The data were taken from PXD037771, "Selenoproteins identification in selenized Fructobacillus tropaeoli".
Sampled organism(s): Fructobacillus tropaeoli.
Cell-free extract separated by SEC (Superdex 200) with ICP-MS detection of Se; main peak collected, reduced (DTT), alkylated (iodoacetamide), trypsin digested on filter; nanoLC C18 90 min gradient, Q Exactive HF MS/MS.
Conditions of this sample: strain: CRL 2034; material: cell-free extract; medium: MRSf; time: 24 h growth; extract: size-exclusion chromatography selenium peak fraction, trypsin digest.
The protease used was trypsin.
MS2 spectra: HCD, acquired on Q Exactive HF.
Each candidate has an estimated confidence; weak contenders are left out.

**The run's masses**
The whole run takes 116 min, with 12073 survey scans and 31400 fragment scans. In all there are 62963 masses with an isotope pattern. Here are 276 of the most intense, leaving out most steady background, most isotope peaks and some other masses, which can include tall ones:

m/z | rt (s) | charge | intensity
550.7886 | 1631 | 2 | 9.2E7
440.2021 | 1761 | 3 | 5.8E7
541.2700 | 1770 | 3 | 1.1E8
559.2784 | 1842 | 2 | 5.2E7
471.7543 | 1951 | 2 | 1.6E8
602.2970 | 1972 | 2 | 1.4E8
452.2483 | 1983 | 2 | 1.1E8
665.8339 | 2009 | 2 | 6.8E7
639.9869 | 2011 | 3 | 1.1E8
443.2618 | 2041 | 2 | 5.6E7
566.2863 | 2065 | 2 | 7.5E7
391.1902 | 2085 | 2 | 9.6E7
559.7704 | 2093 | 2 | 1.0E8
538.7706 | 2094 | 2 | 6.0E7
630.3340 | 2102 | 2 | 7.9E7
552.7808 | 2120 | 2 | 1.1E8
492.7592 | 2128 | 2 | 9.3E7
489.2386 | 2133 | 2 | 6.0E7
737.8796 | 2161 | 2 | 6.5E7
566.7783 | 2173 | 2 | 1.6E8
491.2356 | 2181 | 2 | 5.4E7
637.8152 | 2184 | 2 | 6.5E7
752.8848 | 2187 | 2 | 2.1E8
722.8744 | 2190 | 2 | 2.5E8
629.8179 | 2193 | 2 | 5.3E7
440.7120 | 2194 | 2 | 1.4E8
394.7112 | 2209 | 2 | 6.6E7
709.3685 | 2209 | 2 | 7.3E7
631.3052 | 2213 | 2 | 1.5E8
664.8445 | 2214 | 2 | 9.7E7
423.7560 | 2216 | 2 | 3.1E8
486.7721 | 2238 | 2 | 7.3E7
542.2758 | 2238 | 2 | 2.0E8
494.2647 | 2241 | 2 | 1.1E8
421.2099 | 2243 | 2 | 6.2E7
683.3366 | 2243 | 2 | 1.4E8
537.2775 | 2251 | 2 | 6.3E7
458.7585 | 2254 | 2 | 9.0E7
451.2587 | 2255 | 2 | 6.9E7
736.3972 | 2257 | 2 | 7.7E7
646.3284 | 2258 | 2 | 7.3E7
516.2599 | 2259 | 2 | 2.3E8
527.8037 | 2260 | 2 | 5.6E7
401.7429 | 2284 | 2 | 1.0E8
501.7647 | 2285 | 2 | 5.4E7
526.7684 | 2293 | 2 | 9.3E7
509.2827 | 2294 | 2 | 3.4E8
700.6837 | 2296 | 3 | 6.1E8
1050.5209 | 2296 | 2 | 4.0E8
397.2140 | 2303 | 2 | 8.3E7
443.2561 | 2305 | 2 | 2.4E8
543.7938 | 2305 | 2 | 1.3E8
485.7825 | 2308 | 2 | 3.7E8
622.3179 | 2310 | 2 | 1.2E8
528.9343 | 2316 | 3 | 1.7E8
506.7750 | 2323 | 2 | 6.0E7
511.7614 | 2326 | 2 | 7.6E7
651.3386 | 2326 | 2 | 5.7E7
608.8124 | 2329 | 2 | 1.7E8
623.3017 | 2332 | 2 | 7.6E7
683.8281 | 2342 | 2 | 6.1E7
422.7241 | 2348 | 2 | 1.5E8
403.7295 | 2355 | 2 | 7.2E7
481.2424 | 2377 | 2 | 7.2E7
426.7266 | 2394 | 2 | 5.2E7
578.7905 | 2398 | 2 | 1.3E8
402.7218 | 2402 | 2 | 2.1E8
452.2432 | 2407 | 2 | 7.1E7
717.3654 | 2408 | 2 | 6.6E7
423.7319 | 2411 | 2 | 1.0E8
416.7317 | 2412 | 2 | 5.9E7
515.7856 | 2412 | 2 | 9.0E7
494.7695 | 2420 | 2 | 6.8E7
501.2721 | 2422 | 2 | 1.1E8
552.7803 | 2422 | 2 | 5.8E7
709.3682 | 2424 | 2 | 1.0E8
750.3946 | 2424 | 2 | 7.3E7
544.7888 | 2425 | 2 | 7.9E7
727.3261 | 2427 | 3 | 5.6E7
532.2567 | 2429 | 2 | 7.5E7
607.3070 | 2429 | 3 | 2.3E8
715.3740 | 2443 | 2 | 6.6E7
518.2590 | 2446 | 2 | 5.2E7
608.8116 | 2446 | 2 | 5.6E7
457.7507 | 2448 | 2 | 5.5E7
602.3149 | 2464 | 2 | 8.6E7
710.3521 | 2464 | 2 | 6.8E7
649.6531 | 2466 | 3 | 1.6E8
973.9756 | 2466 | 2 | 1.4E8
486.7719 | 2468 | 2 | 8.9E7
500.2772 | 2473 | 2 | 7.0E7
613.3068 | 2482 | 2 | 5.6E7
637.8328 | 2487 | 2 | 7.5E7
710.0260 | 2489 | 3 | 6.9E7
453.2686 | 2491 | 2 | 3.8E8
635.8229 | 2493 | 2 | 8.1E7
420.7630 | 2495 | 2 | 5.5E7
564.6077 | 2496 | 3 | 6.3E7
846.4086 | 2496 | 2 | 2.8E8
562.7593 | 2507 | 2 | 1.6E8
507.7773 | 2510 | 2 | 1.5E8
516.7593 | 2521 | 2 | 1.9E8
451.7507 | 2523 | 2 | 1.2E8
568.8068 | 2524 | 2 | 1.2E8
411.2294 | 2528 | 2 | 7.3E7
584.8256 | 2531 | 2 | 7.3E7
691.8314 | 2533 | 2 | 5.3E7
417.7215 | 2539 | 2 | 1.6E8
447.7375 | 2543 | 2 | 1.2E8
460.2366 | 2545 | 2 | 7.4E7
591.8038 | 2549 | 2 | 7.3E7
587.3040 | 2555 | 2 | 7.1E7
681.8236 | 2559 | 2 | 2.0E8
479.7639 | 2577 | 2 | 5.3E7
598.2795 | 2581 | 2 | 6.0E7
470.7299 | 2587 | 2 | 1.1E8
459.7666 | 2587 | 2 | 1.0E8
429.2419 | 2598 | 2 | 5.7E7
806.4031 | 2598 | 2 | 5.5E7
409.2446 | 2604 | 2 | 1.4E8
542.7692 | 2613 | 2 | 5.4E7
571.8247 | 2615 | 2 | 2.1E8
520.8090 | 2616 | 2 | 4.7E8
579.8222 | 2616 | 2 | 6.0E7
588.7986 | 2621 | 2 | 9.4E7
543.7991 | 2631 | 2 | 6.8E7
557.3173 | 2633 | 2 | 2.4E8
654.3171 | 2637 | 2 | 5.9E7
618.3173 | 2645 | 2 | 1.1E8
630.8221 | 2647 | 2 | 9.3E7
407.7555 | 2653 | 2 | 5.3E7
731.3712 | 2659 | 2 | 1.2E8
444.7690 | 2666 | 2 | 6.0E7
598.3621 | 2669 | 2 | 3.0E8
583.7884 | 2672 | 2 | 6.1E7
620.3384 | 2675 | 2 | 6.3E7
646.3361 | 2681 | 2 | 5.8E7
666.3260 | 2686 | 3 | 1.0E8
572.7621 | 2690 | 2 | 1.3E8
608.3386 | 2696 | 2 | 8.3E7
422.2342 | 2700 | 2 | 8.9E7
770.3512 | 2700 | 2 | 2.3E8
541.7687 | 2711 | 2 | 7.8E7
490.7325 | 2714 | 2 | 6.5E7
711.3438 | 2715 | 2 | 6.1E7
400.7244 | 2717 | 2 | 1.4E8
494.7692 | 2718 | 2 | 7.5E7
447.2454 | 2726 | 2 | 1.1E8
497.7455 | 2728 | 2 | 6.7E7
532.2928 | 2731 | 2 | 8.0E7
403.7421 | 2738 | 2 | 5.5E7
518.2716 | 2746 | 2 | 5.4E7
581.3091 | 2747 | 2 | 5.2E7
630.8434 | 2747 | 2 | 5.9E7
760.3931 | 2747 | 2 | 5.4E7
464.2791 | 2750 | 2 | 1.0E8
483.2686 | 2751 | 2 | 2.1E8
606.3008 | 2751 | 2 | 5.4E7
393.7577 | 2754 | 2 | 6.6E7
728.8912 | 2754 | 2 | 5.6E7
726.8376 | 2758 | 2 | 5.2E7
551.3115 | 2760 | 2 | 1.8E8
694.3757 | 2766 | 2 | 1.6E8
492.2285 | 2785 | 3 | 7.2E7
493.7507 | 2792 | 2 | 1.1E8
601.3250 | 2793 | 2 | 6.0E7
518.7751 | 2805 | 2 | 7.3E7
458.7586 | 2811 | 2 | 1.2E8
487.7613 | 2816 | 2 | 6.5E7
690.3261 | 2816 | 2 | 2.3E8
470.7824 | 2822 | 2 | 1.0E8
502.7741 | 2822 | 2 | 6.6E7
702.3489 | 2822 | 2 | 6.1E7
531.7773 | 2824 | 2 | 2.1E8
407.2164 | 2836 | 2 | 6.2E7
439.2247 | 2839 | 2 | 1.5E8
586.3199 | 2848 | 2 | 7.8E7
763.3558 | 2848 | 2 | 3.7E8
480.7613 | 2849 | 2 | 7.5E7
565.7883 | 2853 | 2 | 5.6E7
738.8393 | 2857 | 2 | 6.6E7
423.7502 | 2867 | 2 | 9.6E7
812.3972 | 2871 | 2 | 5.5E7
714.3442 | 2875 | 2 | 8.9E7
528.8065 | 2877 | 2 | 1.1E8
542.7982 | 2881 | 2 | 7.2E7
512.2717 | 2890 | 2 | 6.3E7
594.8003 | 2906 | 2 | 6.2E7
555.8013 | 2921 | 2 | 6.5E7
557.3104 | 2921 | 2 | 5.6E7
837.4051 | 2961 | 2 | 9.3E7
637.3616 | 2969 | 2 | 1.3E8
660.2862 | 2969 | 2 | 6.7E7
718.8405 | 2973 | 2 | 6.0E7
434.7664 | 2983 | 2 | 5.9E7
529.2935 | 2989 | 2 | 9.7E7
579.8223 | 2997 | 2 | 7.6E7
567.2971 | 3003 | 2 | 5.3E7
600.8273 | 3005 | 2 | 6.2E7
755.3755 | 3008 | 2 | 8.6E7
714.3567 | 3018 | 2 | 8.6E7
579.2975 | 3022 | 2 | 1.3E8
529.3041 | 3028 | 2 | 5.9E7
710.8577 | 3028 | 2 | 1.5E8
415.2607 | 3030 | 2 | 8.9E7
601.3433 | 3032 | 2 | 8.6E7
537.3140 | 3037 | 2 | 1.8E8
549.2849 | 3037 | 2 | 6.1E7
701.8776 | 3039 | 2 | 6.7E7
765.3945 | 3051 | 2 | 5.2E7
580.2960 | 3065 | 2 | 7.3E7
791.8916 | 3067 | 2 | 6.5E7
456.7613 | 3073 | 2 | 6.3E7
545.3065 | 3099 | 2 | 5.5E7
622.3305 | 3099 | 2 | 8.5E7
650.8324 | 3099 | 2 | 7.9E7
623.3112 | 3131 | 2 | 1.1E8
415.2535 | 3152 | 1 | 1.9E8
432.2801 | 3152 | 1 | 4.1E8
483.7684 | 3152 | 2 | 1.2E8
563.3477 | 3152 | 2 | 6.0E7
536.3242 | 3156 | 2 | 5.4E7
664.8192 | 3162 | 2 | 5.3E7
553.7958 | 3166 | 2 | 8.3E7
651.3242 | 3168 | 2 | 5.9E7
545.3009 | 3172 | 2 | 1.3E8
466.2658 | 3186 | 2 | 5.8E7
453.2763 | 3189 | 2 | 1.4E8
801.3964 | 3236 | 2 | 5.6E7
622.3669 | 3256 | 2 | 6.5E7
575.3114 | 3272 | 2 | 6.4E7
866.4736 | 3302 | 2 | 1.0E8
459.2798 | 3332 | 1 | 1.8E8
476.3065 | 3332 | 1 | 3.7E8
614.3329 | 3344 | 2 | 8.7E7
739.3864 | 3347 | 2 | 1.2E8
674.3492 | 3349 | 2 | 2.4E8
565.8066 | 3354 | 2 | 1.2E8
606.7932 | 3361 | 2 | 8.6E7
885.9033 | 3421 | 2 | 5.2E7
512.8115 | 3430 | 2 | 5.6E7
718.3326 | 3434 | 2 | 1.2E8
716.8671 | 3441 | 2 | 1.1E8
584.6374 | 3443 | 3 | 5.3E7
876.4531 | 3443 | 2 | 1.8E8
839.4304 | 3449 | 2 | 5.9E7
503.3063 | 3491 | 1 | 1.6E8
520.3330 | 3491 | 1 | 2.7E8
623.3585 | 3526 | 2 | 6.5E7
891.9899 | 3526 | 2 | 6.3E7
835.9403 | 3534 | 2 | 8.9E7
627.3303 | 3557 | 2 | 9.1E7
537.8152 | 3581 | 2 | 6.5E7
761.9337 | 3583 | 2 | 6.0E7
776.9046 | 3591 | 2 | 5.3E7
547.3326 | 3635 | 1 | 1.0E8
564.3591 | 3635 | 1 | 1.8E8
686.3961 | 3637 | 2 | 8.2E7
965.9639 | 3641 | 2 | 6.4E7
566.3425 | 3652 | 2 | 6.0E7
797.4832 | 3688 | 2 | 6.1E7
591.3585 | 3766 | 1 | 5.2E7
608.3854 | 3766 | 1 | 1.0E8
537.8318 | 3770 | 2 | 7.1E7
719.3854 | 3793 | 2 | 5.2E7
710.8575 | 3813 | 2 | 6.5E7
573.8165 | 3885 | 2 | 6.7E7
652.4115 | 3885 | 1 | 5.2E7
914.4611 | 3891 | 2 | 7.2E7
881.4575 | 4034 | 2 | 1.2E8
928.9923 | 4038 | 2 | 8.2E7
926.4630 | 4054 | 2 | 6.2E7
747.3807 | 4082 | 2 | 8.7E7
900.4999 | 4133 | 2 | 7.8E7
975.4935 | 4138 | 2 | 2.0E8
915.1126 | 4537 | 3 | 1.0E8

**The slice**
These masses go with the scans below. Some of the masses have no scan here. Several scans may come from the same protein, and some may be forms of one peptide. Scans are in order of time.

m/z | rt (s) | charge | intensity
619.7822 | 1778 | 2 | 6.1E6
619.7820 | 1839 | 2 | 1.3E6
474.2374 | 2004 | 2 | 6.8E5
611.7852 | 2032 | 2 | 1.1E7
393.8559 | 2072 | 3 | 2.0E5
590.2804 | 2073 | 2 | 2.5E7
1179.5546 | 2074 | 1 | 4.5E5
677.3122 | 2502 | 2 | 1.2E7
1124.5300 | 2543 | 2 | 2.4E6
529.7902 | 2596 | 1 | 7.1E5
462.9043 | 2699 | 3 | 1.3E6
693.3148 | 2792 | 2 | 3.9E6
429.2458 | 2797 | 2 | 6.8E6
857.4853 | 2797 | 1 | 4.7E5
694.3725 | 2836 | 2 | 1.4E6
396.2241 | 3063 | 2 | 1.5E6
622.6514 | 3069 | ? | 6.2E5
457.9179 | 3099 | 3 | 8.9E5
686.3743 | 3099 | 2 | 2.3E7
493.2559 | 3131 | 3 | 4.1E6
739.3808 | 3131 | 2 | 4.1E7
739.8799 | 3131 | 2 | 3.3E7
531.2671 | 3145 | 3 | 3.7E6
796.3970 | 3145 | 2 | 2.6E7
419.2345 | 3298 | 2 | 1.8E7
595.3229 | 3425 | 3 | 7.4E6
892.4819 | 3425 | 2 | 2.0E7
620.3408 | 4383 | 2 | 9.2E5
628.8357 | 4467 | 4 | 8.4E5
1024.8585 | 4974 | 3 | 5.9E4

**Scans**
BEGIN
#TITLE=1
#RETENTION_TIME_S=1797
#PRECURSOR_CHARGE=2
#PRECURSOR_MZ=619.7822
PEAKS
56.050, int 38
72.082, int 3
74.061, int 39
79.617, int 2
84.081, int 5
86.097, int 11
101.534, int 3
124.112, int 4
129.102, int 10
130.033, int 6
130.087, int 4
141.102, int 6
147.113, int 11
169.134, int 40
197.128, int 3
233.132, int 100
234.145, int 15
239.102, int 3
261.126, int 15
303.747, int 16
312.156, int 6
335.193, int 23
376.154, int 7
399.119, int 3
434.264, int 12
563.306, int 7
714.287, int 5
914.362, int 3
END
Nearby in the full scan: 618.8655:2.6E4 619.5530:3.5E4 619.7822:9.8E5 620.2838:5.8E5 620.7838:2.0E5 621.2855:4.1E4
Suggested sequence: M[Oxidation]IDNGEEVTSK
How sure: secure, 99%
Protein: Glucokinase (FTRO_0030260, A0A3F3H0D9)
Peaks accounted for: 147.113: y1 +K | 234.145: y2 +S | 335.193: y3 +T | 434.264: y4 +V | 563.306: y5 +E | 261.126: b2 +M[Oxidation]I | 376.154: b3 +D | 129.102: y1-H2O | 130.087: y1-NH3 | 197.128: b2-CH4SO | 312.156: b3-CH4SO | 233.132: a2 | 72.082: V immonium | 74.061: T immonium | 84.081: K-NH3 immonium | 86.097: L/I immonium

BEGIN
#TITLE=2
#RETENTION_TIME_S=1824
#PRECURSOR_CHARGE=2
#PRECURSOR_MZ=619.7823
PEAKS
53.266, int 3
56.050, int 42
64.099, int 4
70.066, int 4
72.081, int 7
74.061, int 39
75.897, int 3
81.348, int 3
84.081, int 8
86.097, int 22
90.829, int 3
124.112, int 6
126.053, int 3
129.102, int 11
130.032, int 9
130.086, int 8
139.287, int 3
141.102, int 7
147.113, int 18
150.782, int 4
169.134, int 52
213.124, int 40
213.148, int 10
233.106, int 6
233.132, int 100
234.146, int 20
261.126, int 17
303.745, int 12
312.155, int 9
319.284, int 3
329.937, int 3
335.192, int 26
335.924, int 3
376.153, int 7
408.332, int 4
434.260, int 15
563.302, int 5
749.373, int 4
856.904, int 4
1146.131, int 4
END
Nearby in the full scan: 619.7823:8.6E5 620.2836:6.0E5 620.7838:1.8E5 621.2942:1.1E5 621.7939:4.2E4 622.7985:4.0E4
The same precursor as scan 1 and at about the same time. Shared peaks include scan 1's b2, b3, y1, y2, y3, y4 and y5.
Suggested sequence: M[Oxidation]IDNGEEVTSK
How sure: secure, 99%
Protein: Glucokinase (FTRO_0030260, A0A3F3H0D9)
Peaks accounted for: 147.113: y1 +K | 234.146: y2 +S | 335.192: y3 +T | 434.260: y4 +V | 563.302: y5 +E | 749.373: y7 +GE | 261.126: b2 +M[Oxidation]I | 376.153: b3 +D | 129.102: y1-H2O | 130.086: y1-NH3 | 312.155: b3-CH4SO | 233.132: a2 | 72.081: V immonium | 74.061: T immonium | 84.081: K-NH3 immonium | 86.097: L/I immonium

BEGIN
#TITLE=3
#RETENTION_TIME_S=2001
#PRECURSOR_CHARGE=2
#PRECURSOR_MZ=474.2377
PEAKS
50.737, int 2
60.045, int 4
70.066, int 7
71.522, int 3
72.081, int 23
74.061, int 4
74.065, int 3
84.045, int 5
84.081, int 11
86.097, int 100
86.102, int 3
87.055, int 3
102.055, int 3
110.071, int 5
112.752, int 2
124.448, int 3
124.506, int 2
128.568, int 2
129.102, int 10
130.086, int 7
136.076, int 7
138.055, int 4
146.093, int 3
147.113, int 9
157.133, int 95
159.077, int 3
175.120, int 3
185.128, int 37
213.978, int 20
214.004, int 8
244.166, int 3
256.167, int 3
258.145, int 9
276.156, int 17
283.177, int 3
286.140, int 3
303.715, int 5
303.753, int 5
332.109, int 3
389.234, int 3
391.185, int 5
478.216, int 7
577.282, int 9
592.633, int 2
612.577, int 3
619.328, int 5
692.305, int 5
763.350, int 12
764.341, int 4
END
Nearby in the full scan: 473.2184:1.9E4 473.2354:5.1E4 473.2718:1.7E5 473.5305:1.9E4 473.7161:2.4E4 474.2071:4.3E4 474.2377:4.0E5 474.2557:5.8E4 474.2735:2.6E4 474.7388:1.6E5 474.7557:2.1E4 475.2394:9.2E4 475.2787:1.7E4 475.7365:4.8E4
Suggested sequence: ALADVSDEK
How sure: secure, 99%
Protein: AcrR family (FTRO_0021230, A0A3F3GZU4)
Peaks accounted for: 147.113: y1 +K | 276.156: y2 +E | 391.185: y3 +D | 478.216: y4 +S | 577.282: y5 +V | 692.305: y6 +D | 763.350: y7 +A | 185.128: b2 +AL | 256.167: b3 +A | 129.102: y1-H2O | 130.086: y1-NH3 | 258.145: y2-H2O | 157.133: a2 | 286.140: int ADV | 332.109: int SDE | 60.045: S immonium | 72.081: V immonium | 84.045: E-H2O immonium | 84.081: K-NH3 immonium | 86.097: L/I immonium | 102.055: E immonium

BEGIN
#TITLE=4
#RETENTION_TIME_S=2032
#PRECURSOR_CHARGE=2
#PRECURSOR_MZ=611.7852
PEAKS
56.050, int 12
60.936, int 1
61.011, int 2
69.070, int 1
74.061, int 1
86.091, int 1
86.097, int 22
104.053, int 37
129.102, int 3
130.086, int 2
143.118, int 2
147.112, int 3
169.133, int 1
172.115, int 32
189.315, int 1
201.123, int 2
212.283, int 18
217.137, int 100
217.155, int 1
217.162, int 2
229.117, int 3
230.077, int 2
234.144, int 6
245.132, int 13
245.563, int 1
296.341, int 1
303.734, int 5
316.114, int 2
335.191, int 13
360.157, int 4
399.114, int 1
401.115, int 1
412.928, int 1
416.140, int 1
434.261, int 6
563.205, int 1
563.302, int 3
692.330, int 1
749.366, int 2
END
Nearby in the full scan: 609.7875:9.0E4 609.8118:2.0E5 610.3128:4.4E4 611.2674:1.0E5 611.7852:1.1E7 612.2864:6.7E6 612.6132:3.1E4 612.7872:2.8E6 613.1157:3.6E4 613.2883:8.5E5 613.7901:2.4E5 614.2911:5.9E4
Compared with scan 1, this peptide measures about 15.99 Da lighter. Recurring here: that scan's y1, y2, y3, y4 and y5. Moved by the same mass: scan 1's b2 to 245.132, b3 to 360.157.
Suggested sequence: MIDNGEEVTSK
How sure: secure, 99%
Protein: Glucokinase (FTRO_0030260, A0A3F3H0D9)
Peaks accounted for: 147.112: y1 +K | 234.144: y2 +S | 335.191: y3 +T | 434.261: y4 +V | 563.302: y5 +E | 749.366: y7 +GE | 245.132: b2 +MI | 360.157: b3 +D | 129.102: y1-H2O | 130.086: y1-NH3 | 217.137: a2 | 201.123: int VT | 229.117: int ID | 230.077: int DN | 316.114: int GEE | 416.140: int DNGE | 74.061: T immonium | 86.097: L/I immonium | 104.053: M immonium

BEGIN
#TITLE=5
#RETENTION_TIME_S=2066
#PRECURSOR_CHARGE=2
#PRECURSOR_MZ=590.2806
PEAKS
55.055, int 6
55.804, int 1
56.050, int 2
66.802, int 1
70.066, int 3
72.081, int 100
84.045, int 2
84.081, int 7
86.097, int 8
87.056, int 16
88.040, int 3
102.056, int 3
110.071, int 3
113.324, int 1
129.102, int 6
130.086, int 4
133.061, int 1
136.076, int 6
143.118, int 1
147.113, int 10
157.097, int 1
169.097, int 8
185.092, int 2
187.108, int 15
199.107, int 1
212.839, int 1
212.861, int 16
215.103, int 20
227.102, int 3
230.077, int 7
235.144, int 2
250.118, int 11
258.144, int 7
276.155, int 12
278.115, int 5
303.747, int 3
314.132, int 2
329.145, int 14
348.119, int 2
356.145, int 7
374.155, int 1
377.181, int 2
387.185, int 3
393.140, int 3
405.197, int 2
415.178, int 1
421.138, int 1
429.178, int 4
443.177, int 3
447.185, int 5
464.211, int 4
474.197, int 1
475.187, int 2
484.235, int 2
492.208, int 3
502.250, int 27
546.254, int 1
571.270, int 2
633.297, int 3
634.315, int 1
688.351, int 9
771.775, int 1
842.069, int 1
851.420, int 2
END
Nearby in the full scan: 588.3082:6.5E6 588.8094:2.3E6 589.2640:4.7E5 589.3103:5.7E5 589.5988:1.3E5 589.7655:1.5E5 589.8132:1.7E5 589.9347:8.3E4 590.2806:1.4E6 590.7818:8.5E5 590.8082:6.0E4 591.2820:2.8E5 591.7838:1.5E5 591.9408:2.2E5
Suggested sequence: VDNYVSPEEK
How sure: secure, 99%
Protein: SemiSWEET family (R53137_KAKDMLNK_01283, A0ABN9YYQ3)
Peaks accounted for: 147.113: y1 +K | 276.155: y2 +E | 405.197: y3 +E | 502.250: y4 +P | 688.351: y6 +VS | 851.420: y7 +Y | 215.103: b2 +VD | 329.145: b3 +N | 492.208: b4 +Y | 129.102: y1-H2O | 130.086: y1-NH3 | 258.144: y2-H2O | 387.185: y3-H2O | 484.235: y4-H2O | 571.270: y5-H2O | 474.197: b4-H2O | 187.108: a2 | 464.211: a4 | 157.097: int SP-CO | 185.092: int SP | 199.107: int PE-CO | 227.102: int PE | 230.077: int DN | 250.118: int NY-CO | 278.115: int NY | 314.132: int SPE | 356.145: int PEE | 377.181: int NYV | 393.140: int DNY | 443.177: int SPEE | 70.066: P immonium | 72.081: V immonium | 84.045: E-H2O immonium | 84.081: K-NH3 immonium | 87.056: N immonium | 88.040: D immonium | 102.056: E immonium | 136.076: Y immonium

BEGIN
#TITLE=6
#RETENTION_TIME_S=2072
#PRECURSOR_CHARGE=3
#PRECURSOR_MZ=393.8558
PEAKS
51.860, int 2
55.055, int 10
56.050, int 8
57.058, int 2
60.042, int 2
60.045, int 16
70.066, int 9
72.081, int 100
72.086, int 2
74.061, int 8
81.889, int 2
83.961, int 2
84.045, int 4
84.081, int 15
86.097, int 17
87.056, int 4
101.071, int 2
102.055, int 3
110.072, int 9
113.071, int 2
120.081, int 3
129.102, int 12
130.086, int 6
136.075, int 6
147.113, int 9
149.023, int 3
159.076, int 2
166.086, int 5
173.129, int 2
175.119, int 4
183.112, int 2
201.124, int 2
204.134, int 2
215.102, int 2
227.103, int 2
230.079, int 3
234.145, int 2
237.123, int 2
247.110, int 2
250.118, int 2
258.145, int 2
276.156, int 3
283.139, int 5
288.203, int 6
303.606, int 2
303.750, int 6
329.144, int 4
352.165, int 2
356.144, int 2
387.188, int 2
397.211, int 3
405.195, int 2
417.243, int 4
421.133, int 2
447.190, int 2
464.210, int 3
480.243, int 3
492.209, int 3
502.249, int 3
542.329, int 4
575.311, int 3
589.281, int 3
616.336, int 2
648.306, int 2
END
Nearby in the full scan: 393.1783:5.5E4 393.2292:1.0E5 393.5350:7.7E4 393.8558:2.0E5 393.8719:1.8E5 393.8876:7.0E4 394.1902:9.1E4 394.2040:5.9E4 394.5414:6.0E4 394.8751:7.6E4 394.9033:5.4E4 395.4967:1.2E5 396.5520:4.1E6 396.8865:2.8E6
Same neutral mass as scan 5, at another charge and at about the same time. Recurring here: scan 5's b2, b3, b4, y1, y2, y3 and y4.
Suggested sequence: VDNYVSPEEK
How sure: secure, 99%
Protein: SemiSWEET family (R53137_KAKDMLNK_01283, A0ABN9YYQ3)
Peaks accounted for: 147.113: y1 +K | 74.061: y1^2 | 276.156: y2 +E | 405.195: y3 +E | 502.249: y4 +P | 589.281: y5 +S | 215.102: b2 +VD | 329.144: b3 +N | 492.209: b4 +Y | 129.102: y1-H2O | 130.086: y1-NH3 | 258.145: y2-H2O | 387.188: y3-H2O | 464.210: a4 | 227.103: int PE | 230.079: int DN | 356.144: int PEE | 60.045: S immonium | 70.066: P immonium | 72.081: V immonium | 84.045: E-H2O immonium | 84.081: K-NH3 immonium | 87.056: N immonium | 102.055: E immonium | 136.075: Y immonium

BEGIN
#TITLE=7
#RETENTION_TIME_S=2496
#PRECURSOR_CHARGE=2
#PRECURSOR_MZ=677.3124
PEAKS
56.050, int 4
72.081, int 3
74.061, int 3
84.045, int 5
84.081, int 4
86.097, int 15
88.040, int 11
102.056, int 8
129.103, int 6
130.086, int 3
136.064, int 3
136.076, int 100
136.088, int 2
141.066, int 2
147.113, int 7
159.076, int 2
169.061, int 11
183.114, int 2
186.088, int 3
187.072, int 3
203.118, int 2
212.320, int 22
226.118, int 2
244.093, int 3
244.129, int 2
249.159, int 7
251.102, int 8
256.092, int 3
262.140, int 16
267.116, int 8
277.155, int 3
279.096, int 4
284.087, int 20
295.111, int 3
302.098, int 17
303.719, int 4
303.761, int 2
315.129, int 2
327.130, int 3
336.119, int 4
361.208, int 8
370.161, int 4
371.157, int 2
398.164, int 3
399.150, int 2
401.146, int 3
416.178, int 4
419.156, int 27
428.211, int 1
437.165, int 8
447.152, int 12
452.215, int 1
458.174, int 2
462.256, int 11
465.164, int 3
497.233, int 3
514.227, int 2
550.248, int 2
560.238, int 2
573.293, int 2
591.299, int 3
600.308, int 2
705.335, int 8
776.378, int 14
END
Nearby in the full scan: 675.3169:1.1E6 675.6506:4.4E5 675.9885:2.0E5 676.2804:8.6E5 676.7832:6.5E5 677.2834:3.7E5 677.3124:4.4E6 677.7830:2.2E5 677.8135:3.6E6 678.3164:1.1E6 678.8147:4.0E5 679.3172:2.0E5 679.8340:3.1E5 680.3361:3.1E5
Suggested sequence: EGDYLANETVDK
How sure: secure, 99%
Protein: Glucokinase (FTRO_0030260, A0A3F3H0D9)
Peaks accounted for: 147.113: y1 +K | 262.140: y2 +D | 361.208: y3 +V | 462.256: y4 +T | 591.299: y5 +E | 705.335: y6 +N | 776.378: y7 +A | 187.072: b2 +EG | 302.098: b3 +D | 465.164: b4 +Y | 129.103: y1-H2O | 130.086: y1-NH3 | 244.129: y2-H2O | 573.293: y5-H2O | 169.061: b2-H2O | 284.087: b3-H2O | 447.152: b4-H2O | 560.238: b5-H2O | 102.056: a1 | 159.076: a2 | 437.165: a4 | 186.088: int AN | 244.093: int NE | 249.159: int YL-CO | 251.102: int DY-CO | 277.155: int YL | 279.096: int DY | 315.129: int ANE | 336.119: int GDY | 416.178: int ANET | 428.211: int LANE | 72.081: V immonium | 74.061: T immonium | 84.045: E-H2O immonium | 84.081: K-NH3 immonium | 86.097: L/I immonium | 88.040: D immonium | 136.076: Y immonium

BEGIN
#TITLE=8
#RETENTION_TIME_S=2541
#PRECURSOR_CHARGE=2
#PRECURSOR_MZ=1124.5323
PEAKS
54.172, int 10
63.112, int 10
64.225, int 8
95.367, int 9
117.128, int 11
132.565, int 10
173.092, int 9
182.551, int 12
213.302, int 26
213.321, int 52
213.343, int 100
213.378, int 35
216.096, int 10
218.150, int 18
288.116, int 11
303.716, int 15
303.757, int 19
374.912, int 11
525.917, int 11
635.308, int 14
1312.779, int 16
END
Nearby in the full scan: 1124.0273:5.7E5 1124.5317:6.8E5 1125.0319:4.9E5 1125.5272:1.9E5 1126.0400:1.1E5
Suggested sequence: no confident match

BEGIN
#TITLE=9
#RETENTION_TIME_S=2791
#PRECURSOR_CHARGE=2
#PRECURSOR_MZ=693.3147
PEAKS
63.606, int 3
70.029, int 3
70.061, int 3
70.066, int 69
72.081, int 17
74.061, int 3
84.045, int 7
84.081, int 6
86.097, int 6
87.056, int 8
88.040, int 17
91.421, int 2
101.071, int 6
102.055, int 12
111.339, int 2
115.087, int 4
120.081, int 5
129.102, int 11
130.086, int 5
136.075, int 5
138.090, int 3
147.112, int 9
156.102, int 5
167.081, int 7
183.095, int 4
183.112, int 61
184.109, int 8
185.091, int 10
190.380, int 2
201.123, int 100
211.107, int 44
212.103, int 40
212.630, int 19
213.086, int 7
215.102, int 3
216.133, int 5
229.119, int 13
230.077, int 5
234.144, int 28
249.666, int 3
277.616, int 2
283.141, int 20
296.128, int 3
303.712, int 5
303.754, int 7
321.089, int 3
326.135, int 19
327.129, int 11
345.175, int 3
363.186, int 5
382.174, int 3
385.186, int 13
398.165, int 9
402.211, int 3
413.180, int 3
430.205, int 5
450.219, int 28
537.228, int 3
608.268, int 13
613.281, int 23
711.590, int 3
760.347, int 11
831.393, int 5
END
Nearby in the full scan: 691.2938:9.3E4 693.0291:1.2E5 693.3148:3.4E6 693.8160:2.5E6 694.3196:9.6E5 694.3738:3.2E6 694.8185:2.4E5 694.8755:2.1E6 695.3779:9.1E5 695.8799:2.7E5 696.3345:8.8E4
Suggested sequence: EVDPNAFYSESK
How sure: secure, 99%
Protein: Contains DUF161 and DUF2179 domains (YitT) (R53137_KAKDMLNK_00101, A0ABN9YLG9)
Peaks accounted for: 147.112: y1 +K | 234.144: y2 +S | 363.186: y3 +E | 450.219: y4 +S | 613.281: y5 +Y | 760.347: y6 +F | 831.393: y7 +A | 229.119: b2 +EV | 129.102: y1-H2O | 130.086: y1-NH3 | 216.133: y2-H2O | 345.175: y3-H2O | 211.107: b2-H2O | 326.135: b3-H2O | 537.228: b5-H2O | 608.268: b6-H2O | 102.055: a1 | 201.123: a2 | 184.109: int PN-CO | 185.091: int DP-CO | 212.103: int PN | 213.086: int DP | 215.102: int VD | 283.141: int PNA | 327.129: int DPN | 382.174: int AFY | 398.165: int DPNA | 430.205: int PNAF | 70.066: P immonium | 72.081: V immonium | 84.045: E-H2O immonium | 84.081: K-NH3 immonium | 87.056: N immonium | 88.040: D immonium | 120.081: F immonium | 136.075: Y immonium

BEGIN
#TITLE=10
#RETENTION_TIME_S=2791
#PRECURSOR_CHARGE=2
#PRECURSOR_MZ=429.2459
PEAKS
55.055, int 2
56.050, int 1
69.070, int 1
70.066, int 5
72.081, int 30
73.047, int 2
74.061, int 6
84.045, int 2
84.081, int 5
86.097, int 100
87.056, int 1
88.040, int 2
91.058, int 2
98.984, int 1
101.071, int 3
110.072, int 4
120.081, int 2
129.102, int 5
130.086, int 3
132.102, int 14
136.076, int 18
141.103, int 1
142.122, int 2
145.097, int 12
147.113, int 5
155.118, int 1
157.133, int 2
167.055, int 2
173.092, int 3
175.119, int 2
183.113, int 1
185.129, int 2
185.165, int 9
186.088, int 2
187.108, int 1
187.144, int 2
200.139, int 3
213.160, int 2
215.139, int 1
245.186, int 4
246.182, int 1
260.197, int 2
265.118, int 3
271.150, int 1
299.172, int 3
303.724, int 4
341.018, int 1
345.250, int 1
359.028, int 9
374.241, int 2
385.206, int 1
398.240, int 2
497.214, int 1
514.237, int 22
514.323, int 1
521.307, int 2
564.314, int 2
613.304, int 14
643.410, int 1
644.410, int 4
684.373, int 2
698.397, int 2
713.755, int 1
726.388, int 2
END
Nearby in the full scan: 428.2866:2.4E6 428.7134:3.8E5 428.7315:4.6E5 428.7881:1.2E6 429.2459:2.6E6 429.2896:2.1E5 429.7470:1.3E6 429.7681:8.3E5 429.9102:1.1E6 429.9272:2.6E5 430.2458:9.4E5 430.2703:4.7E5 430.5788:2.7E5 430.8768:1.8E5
Suggested sequence: NRQDVLL
How sure: probable, 90%
Protein: Glucokinase (FTRO_0030260, A0A3F3H0D9)
Peaks accounted for: 132.102: y1 +L | 245.186: y2 +L | 271.150: b2 +NR | 514.237: b4 +QD | 613.304: b5 +V | 726.388: b6 +L | 497.214: b4-NH3 | 87.056: a1 | 698.397: a6 | 185.165: int VL-CO | 213.160: int VL | 72.081: V immonium | 84.045: Q-NH3 immonium | 86.097: L/I immonium | 88.040: D immonium | 101.071: Q immonium

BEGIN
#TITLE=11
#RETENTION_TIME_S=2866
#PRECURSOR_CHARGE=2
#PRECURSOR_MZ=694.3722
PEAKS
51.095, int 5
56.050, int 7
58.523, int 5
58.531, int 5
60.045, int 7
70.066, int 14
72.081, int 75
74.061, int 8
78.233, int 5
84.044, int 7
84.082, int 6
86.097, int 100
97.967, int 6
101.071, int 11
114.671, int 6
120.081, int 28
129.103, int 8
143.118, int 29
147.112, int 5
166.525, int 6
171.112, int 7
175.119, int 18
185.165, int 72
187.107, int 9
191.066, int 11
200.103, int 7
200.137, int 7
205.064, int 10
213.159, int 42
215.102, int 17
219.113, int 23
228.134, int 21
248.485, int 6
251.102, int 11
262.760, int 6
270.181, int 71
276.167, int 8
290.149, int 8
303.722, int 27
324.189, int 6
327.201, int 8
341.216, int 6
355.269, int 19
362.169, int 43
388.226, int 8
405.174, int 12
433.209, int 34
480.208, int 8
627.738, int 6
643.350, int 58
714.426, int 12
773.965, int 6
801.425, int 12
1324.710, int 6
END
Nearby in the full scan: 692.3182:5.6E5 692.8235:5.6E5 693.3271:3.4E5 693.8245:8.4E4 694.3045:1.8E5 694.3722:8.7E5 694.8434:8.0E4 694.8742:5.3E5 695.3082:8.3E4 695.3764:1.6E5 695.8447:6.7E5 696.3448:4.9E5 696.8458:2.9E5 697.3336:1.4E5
Suggested sequence: VIGIGM[Oxidation]GTPGTVNR
How sure: probable, 90%
Protein: Glucokinase (FTRO_0030260, A0A3F3H0D9)
Peaks accounted for: 175.119: y1 +R | 388.226: y3 +VN | 643.350: y6 +PGT | 801.425: y8 +GT | 213.159: b2 +VI | 270.181: b3 +G | 185.165: a2 | 143.118: int IG-CO | 171.112: int IG | 205.064: int GM[Oxidation] | 228.134: int GIG | 341.216: int IGIG | 70.066: P immonium | 72.081: V immonium | 74.061: T immonium | 86.097: L/I immonium

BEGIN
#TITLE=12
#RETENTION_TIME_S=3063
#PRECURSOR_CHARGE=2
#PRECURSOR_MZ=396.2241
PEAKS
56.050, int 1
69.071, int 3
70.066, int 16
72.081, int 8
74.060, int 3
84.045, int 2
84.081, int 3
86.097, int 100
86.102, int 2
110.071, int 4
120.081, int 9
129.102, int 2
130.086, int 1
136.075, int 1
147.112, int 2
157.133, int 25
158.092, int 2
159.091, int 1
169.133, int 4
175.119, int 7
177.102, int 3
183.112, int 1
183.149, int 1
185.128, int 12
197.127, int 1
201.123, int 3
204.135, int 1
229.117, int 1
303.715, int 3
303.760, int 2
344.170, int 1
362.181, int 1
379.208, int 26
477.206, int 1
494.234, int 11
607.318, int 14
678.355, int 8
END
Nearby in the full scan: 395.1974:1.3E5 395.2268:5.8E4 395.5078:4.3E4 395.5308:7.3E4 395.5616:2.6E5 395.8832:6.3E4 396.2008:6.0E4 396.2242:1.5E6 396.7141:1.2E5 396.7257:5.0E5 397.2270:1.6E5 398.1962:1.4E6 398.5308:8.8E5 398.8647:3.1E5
Suggested sequence: LAIDGFR
How sure: secure, 99%
Protein: Uncharacterized protein (FTRO_0021300, A0A3F3GXU4)
Peaks accounted for: 175.119: y1 +R | 379.208: y3 +GF | 494.234: y4 +D | 607.318: y5 +I | 678.355: y6 +A | 185.128: b2 +LA | 158.092: y1-NH3 | 362.181: y3-NH3 | 477.206: y4-NH3 | 157.133: a2 | 201.123: int ID-CO | 229.117: int ID | 86.097: L/I immonium | 120.081: F immonium

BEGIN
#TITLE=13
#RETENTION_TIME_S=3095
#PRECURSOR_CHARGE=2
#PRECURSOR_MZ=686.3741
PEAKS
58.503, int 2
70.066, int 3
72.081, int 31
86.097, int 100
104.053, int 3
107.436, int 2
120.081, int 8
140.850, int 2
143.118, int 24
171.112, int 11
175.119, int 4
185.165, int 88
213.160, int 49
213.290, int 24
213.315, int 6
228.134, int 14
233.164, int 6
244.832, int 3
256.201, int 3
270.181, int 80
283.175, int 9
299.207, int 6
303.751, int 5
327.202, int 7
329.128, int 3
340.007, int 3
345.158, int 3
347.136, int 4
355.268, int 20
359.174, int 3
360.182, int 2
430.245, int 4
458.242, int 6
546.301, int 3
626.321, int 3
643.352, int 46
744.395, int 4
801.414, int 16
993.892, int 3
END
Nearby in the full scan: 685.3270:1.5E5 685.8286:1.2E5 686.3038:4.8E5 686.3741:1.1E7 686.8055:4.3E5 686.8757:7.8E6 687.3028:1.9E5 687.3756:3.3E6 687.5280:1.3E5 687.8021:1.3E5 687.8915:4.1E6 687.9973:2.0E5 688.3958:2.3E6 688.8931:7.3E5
Against scan 11, this peptide measures about 16.00 Da lighter. The peaks in common include scan 11's b2, b3, y1, y6 and y8.
Suggested sequence: VIGIGMGTPGTVNR
How sure: secure, 99%
Protein: Glucokinase (FTRO_0030260, A0A3F3H0D9)
Peaks accounted for: 175.119: y1 +R | 546.301: y5 | 643.352: y6 +P | 744.395: y7 +T | 801.414: y8 +G | 213.160: b2 +VI | 270.181: b3 +G | 626.321: y6-NH3 | 185.165: a2 | 143.118: int IG-CO | 171.112: int IG | 228.134: int GIG | 347.136: int GMGT | 359.174: int GIGM | 70.066: P immonium | 72.081: V immonium | 86.097: L/I immonium | 104.053: M immonium

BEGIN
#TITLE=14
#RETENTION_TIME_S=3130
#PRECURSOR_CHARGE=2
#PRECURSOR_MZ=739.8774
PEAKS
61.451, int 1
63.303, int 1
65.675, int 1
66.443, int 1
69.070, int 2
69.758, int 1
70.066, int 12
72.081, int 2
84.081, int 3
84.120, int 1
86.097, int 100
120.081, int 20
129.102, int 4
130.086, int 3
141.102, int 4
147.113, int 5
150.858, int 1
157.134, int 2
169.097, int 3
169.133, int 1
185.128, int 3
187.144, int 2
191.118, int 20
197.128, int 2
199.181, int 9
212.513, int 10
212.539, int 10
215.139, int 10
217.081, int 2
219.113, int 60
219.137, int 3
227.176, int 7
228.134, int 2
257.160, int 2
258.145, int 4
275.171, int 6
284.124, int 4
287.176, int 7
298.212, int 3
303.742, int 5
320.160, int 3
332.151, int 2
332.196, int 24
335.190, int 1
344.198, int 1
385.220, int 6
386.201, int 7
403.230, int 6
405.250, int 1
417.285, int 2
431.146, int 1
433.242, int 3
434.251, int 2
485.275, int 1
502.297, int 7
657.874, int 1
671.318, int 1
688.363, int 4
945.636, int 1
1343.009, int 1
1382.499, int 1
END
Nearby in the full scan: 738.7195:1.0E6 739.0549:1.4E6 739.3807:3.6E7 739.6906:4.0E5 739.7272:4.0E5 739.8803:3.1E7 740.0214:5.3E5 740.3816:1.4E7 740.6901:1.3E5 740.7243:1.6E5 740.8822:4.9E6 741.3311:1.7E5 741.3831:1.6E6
Suggested sequence: FAILTDEGEVQQK via the M+1 peak
How sure: probable, 90%
Protein: Glucokinase (FTRO_0030260, A0A3F3H0D9)
Peaks accounted for: 147.113: y1 +K | 275.171: y2 +Q | 403.230: y3 +Q | 502.297: y4 +V | 688.363: y6 +GE | 219.113: b2 +FA | 332.196: b3 +I | 129.102: y1-H2O | 130.086: y1-NH3 | 257.160: y2-H2O | 258.145: y2-NH3 | 385.220: y3-H2O | 386.201: y3-NH3 | 485.275: y4-NH3 | 191.118: a2 | 157.134: int AI-CO | 185.128: int AI | 187.144: int LT-CO | 197.128: int LT-H2O | 199.181: int IL-CO | 215.139: int LT | 217.081: int TD | 227.176: int IL | 228.134: int VQ | 298.212: int AIL | 72.081: V immonium | 84.081: K-NH3 immonium | 86.097: L/I immonium | 120.081: F immonium

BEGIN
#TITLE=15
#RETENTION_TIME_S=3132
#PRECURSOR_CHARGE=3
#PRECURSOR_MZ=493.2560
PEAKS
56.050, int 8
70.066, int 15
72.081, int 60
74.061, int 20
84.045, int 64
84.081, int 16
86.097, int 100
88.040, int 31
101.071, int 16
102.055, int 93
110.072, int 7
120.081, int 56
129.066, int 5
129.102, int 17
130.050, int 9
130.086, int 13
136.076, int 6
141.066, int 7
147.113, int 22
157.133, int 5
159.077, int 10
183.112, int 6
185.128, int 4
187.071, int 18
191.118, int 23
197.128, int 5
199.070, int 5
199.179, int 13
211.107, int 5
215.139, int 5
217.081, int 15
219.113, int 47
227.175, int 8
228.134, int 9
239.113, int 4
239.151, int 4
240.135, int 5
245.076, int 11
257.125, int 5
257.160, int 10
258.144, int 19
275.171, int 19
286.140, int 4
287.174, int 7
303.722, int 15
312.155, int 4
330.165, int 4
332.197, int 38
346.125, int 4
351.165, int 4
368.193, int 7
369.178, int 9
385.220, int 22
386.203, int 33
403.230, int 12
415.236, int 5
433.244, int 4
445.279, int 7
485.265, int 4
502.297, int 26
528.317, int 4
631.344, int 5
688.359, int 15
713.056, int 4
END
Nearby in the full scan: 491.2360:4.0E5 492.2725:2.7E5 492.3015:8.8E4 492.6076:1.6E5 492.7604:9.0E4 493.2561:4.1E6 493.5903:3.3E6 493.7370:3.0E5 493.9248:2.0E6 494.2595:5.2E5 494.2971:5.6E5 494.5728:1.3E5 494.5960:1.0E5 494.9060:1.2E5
Suggested sequence: FAILTDEGEVQQK
How sure: secure, 99%
Protein: Glucokinase (FTRO_0030260, A0A3F3H0D9)
Peaks accounted for: 147.113: y1 +K | 74.061: y1^2 | 275.171: y2 +Q | 403.230: y3 +Q | 502.297: y4 +V | 631.344: y5 +E | 688.359: y6 +G | 219.113: b2 +FA | 332.197: b3 +I | 445.279: b4 +L | 129.102: y1-H2O | 130.086: y1-NH3 | 257.160: y2-H2O | 258.144: y2-NH3 | 385.220: y3-H2O | 386.203: y3-NH3 | 528.317: b5-H2O | 191.118: a2 | 157.133: int AI-CO | 159.077: int EG-CO | 185.128: int AI | 187.071: int EG | 197.128: int LT-H2O | 199.070: int TD-H2O | 199.179: int IL-CO | 215.139: int LT | 217.081: int TD | 227.175: int IL | 228.134: int VQ | 245.076: int DE | 257.125: int QQ | 286.140: int GEV | 312.155: int LTD-H2O | 330.165: int LTD | 346.125: int TDE | 72.081: V immonium | 84.045: E-H2O immonium | 84.081: K-NH3 immonium | 86.097: L/I immonium | 88.040: D immonium | 101.071: Q immonium | 102.055: E immonium | 120.081: F immonium

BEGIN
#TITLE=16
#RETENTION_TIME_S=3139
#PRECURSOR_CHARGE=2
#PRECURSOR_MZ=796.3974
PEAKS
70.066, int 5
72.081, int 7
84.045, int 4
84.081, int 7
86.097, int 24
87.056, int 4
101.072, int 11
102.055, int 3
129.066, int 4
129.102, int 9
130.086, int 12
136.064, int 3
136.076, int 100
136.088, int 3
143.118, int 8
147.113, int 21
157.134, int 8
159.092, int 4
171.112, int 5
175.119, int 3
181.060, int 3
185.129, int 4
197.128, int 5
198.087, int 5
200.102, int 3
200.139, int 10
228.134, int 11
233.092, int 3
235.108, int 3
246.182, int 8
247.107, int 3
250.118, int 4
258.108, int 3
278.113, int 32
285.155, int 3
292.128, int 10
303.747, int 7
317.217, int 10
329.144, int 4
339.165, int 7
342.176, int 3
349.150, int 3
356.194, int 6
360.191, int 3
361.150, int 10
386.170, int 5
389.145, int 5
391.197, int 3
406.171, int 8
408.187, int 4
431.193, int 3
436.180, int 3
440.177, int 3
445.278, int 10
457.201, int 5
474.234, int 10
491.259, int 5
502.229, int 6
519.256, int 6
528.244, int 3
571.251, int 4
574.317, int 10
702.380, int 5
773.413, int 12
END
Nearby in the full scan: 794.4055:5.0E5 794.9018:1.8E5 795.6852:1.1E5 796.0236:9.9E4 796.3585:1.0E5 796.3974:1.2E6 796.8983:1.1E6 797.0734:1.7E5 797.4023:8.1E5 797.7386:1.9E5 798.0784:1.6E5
Suggested sequence: GAYNLNWAQEQAVK
How sure: secure, 99%
Protein: Glucokinase (FTRO_0030260, A0A3F3H0D9)
Peaks accounted for: 147.113: y1 +K | 246.182: y2 +V | 317.217: y3 +A | 445.278: y4 +Q | 574.317: y5 +E | 702.380: y6 +Q | 773.413: y7 +A | 129.066: b2 +GA | 292.128: b3 +Y | 406.171: b4 +N | 519.256: b5 +L | 129.102: y1-H2O | 130.086: y1-NH3 | 389.145: b4-NH3 | 502.229: b5-NH3 | 101.072: a2 | 491.259: a5 | 143.118: int AV-CO | 171.112: int AV | 200.102: int AQ | 200.139: int NL-CO | 228.134: int NL | 235.108: int AY | 250.118: int YN-CO | 258.108: int QE | 278.113: int YN | 329.144: int AQE | 342.176: int NLN | 349.150: int AYN | 391.197: int YNL | 457.201: int AQEQ | 72.081: V immonium | 84.045: E-H2O immonium | 84.081: K-NH3 immonium | 86.097: L/I immonium | 87.056: N immonium | 102.055: E immonium | 136.076: Y immonium | 159.092: W immonium

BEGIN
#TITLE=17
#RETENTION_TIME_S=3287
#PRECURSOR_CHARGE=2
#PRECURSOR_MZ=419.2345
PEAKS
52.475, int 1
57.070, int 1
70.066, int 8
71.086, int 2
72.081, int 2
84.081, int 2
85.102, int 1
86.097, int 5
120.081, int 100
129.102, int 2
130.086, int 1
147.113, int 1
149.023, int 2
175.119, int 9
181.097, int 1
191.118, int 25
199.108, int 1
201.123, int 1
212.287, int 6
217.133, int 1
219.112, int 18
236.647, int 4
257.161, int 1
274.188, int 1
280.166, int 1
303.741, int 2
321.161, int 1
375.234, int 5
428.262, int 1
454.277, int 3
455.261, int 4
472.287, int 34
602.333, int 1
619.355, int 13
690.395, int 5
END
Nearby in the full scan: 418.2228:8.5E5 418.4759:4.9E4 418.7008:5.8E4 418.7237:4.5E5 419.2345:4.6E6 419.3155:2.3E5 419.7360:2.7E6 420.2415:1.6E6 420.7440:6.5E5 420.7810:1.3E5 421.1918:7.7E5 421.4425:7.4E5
Suggested sequence: FAFPTVR
How sure: secure, 99%
Protein: Glucokinase (FTRO_0030260, A0A3F3H0D9)
Peaks accounted for: 175.119: y1 +R | 274.188: y2 +V | 375.234: y3 +T | 472.287: y4 +P | 236.647: y4^2 | 619.355: y5 +F | 690.395: y6 +A | 219.112: b2 +FA | 257.161: y2-NH3 | 454.277: y4-H2O | 455.261: y4-NH3 | 602.333: y5-NH3 | 191.118: a2 | 181.097: int PT-H2O | 199.108: int PT | 201.123: int TV | 70.066: P immonium | 72.081: V immonium | 120.081: F immonium

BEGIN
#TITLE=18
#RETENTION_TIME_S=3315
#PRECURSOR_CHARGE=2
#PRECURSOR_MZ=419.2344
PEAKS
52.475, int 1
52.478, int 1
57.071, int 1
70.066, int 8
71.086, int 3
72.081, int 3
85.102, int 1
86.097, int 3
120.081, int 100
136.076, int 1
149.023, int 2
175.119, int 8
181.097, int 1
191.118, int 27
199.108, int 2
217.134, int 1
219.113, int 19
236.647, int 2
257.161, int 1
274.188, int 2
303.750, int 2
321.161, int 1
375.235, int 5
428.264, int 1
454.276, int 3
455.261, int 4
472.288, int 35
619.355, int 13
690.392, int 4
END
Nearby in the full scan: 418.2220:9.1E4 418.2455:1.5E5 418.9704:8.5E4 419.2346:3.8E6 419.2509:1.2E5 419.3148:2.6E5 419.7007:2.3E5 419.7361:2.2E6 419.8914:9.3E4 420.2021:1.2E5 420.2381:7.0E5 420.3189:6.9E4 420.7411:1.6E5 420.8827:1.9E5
Same precursor as scan 17 and at about the same time. The peaks in common include that scan's b2, y1, y2, y3, y4, y4^2, y5 and y6.
Suggested sequence: FAFPTVR
How sure: secure, 99%
Protein: Glucokinase (FTRO_0030260, A0A3F3H0D9)
Peaks accounted for: 175.119: y1 +R | 274.188: y2 +V | 375.235: y3 +T | 472.288: y4 +P | 236.647: y4^2 | 619.355: y5 +F | 690.392: y6 +A | 219.113: b2 +FA | 257.161: y2-NH3 | 454.276: y4-H2O | 455.261: y4-NH3 | 191.118: a2 | 181.097: int PT-H2O | 199.108: int PT | 70.066: P immonium | 72.081: V immonium | 120.081: F immonium

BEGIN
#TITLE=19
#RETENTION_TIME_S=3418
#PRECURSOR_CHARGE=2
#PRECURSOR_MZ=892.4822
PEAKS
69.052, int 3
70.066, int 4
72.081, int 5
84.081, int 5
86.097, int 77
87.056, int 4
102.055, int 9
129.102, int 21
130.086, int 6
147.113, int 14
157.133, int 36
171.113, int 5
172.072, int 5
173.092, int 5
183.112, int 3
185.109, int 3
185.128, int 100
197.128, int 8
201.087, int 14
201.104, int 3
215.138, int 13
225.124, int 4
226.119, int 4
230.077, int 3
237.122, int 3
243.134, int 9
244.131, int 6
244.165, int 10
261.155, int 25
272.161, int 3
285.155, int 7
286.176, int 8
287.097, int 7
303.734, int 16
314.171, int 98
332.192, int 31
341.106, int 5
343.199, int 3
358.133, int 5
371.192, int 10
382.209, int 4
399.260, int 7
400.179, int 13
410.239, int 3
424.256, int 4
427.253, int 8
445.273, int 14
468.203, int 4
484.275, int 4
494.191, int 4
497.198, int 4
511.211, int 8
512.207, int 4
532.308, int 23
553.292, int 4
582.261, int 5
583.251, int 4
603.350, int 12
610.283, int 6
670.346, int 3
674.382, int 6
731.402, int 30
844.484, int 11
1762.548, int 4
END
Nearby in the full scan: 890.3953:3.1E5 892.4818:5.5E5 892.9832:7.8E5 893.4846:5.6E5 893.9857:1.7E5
Suggested sequence: LAELGNDAGVIGAASLANK
How sure: secure, 99%
Protein: Glucokinase (FTRO_0030260, A0A3F3H0D9)
Peaks accounted for: 147.113: y1 +K | 261.155: y2 +N | 332.192: y3 +A | 445.273: y4 +L | 532.308: y5 +S | 603.350: y6 +A | 674.382: y7 +A | 731.402: y8 +G | 844.484: y9 +I | 185.128: b2 +LA | 314.171: b3 +E | 427.253: b4 +L | 484.275: b5 +G | 129.102: y1-H2O | 130.086: y1-NH3 | 244.131: y2-NH3 | 670.346: y15-H2O^2 | 157.133: a2 | 286.176: a3 | 399.260: a4 | 171.113: int LG | 172.072: int GN | 173.092: int AE-CO | 201.087: int AE | 215.138: int EL-CO | 225.124: int EL-H2O | 230.077: int ND | 243.134: int EL | 272.161: int ASL | 285.155: int LGN | 287.097: int GND | 343.199: int AASL | 358.133: int GNDA | 371.192: int AELG | 400.179: int LGND | 72.081: V immonium | 84.081: K-NH3 immonium | 86.097: L/I immonium | 87.056: N immonium | 102.055: E immonium

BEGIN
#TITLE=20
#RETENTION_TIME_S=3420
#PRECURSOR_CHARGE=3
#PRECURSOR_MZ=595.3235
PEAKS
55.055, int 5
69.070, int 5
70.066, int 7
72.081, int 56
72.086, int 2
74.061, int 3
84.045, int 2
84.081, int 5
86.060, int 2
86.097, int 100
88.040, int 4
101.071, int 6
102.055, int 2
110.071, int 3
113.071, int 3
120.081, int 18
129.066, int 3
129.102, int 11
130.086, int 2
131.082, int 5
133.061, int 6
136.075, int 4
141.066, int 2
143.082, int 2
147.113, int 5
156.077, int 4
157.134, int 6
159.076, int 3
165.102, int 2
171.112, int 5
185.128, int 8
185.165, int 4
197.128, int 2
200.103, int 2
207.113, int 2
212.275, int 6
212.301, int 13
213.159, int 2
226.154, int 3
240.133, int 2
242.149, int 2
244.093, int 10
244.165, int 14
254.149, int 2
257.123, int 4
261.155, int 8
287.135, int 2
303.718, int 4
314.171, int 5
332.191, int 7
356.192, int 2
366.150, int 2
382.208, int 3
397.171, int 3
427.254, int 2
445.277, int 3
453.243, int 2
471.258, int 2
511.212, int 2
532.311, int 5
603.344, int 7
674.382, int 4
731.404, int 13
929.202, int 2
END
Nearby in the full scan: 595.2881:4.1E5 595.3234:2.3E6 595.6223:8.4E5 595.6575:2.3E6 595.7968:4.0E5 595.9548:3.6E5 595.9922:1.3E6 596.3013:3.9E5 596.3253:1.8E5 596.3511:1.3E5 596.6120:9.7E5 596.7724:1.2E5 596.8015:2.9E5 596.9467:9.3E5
The same neutral mass as scan 19, in a different charge state and at about the same time. The peaks in common include scan 19's y1, y2, y3, y4, y5, y6, y7 and y8.
Suggested sequence: LAELGNDAGVIGAASLANK
How sure: secure, 99%
Protein: Glucokinase (FTRO_0030260, A0A3F3H0D9)
Peaks accounted for: 147.113: y1 +K | 74.061: y1^2 | 261.155: y2 +N | 131.082: y2^2 | 332.191: y3 +A | 445.277: y4 +L | 532.311: y5 +S | 603.344: y6 +A | 674.382: y7 +A | 731.404: y8 +G | 185.128: b2 +LA | 314.171: b3 +E | 427.254: b4 +L | 129.102: y1-H2O | 130.086: y1-NH3 | 157.134: a2 | 101.071: int AG-CO | 129.066: int AG | 141.066: int AS-H2O | 143.082: int AA | 159.076: int AS | 171.112: int LG | 185.165: int VI-CO | 200.103: int GAA | 213.159: int VI | 242.149: int IGA | 244.093: int DAG | 287.135: int GAAS | 72.081: V immonium | 84.045: E-H2O immonium | 84.081: K-NH3 immonium | 86.097: L/I immonium | 88.040: D immonium | 102.055: E immonium

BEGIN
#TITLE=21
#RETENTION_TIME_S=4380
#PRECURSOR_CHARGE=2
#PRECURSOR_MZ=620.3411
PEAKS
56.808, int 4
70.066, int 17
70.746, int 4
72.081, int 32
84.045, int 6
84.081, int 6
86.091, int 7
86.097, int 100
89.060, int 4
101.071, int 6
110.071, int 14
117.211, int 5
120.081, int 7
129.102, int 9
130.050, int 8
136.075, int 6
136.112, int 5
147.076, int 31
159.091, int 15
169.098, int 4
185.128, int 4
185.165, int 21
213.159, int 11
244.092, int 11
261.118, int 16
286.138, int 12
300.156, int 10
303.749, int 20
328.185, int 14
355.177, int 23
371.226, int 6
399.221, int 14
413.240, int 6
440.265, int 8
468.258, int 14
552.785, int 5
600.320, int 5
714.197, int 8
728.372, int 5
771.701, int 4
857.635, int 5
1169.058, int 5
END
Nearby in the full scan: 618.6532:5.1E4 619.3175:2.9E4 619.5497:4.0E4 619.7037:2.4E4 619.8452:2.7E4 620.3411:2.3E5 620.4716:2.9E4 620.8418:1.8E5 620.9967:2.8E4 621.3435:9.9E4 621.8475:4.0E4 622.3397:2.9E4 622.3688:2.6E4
Suggested sequence: LVDALPAWLNQ
How sure: secure, 99%
Protein: dITP/XTP pyrophosphatase (FTRO_0013420, A0A3F3GXC1)
Peaks accounted for: 147.076: y1 +Q | 261.118: y2 +N | 728.372: y6 | 213.159: b2 +LV | 328.185: b3 +D | 399.221: b4 +A | 130.050: y1-NH3 | 244.092: y2-NH3 | 185.165: a2 | 371.226: a4 | 169.098: int PA | 185.128: int AL | 286.138: int VDA | 300.156: int DAL | 355.177: int PAW | 468.258: int LPAW | 70.066: P immonium | 72.081: V immonium | 84.045: Q-NH3 immonium | 86.097: L/I immonium | 101.071: Q immonium | 159.091: W immonium

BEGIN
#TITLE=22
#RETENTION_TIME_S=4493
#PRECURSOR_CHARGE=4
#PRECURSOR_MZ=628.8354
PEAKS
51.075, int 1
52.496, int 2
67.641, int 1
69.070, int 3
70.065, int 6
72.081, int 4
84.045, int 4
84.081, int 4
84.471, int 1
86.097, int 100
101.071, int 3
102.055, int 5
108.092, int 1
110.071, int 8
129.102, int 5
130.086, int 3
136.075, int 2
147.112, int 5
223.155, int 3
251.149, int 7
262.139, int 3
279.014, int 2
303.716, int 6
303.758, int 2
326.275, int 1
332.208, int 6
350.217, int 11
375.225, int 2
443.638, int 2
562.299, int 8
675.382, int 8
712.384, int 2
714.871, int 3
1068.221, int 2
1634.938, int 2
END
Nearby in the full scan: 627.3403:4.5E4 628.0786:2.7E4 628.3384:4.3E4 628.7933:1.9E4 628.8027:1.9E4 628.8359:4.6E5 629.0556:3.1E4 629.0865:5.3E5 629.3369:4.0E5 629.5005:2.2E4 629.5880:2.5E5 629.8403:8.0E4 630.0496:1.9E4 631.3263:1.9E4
Suggested sequence: HIVPDIIESINHHLDLYQLDK
How sure: probable, 90%
Protein: Glucokinase (FTRO_0030260, A0A3F3H0D9)
Peaks accounted for: 147.112: y1 +K | 262.139: y2 +D | 375.225: y3 +L | 251.149: b2 +HI | 350.217: b3 +V | 562.299: b5 +PD | 675.382: b6 +I | 129.102: y1-H2O | 130.086: y1-NH3 | 332.208: b3-H2O | 223.155: a2 | 70.065: P immonium | 72.081: V immonium | 84.045: E-H2O immonium | 84.081: K-NH3 immonium | 86.097: L/I immonium | 101.071: Q immonium | 102.055: E immonium | 110.071: H immonium | 136.075: Y immonium

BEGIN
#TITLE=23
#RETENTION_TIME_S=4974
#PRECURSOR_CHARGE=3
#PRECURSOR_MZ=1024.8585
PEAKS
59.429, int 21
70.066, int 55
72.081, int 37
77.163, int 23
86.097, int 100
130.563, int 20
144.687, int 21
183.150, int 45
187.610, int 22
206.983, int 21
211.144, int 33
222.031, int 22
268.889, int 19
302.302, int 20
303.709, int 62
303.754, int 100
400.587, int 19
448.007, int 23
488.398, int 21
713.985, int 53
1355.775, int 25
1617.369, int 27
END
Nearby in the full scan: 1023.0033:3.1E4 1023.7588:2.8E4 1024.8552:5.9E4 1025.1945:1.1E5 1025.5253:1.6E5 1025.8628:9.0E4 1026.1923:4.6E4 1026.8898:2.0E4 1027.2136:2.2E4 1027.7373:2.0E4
Suggested sequence: none found

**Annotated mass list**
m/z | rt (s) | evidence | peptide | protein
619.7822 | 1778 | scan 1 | M[Oxidation]IDNGEEVTSK | Glucokinase (A0A3F3H0D9)
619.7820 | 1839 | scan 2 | M[Oxidation]IDNGEEVTSK | Glucokinase (A0A3F3H0D9)
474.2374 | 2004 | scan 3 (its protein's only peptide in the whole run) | ALADVSDEK | AcrR family (A0A3F3GZU4) (rests on one peptide)
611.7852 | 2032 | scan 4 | MIDNGEEVTSK | Glucokinase (A0A3F3H0D9)
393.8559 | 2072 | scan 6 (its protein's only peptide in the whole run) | VDNYVSPEEK | SemiSWEET family (A0ABN9YYQ3) (rests on one peptide)
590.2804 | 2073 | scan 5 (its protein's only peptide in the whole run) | VDNYVSPEEK | SemiSWEET family (A0ABN9YYQ3) (rests on one peptide)
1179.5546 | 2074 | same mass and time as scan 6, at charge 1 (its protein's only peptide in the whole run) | VDNYVSPEEK | SemiSWEET family (A0ABN9YYQ3) (rests on one peptide)
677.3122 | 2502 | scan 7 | EGDYLANETVDK | Glucokinase (A0A3F3H0D9)
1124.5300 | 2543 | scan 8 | unlabelled | -
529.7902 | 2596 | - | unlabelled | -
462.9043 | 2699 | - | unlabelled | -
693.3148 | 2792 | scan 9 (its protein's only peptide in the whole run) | EVDPNAFYSESK | Contains DUF161 and DUF2179 domains (YitT) (A0ABN9YLG9) (rests on one peptide)
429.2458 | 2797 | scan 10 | NRQDVLL | Glucokinase (A0A3F3H0D9)
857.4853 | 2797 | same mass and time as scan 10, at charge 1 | NRQDVLL | Glucokinase (A0A3F3H0D9)
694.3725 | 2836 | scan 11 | VIGIGM[Oxidation]GTPGTVNR | Glucokinase (A0A3F3H0D9)
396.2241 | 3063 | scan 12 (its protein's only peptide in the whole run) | LAIDGFR | Uncharacterized protein (A0A3F3GXU4) (rests on one peptide)
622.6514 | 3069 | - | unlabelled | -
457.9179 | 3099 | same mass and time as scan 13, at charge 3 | VIGIGMGTPGTVNR | Glucokinase (A0A3F3H0D9)
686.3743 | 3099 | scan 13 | VIGIGMGTPGTVNR | Glucokinase (A0A3F3H0D9)
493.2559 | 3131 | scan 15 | FAILTDEGEVQQK | Glucokinase (A0A3F3H0D9)
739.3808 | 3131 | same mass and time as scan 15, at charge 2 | FAILTDEGEVQQK | Glucokinase (A0A3F3H0D9)
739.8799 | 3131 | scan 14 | FAILTDEGEVQQK via the M+1 peak | Glucokinase (A0A3F3H0D9)
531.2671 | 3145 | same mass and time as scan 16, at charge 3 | GAYNLNWAQEQAVK | Glucokinase (A0A3F3H0D9)
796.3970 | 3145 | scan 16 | GAYNLNWAQEQAVK | Glucokinase (A0A3F3H0D9)
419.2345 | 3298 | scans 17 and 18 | FAFPTVR | Glucokinase (A0A3F3H0D9)
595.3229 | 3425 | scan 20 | LAELGNDAGVIGAASLANK | Glucokinase (A0A3F3H0D9)
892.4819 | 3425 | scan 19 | LAELGNDAGVIGAASLANK | Glucokinase (A0A3F3H0D9)
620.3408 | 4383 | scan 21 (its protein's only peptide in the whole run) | LVDALPAWLNQ | dITP/XTP pyrophosphatase (A0A3F3GXC1) (rests on one peptide)
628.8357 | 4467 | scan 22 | HIVPDIIESINHHLDLYQLDK | Glucokinase (A0A3F3H0D9)
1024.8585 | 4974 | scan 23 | unlabelled | -

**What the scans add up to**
- Scans 1, 2, 4, 7, 10, 11, 13, 14, 15, 16, 17, 18, 19, 20 and 22: 9 peptides of Glucokinase (FTRO_0030260, A0A3F3H0D9). These scans cover residues 18-30, 43-63, 66-79, 86-99, 214-224, 232-243, 288-294 and 301-326 of its 326 residues.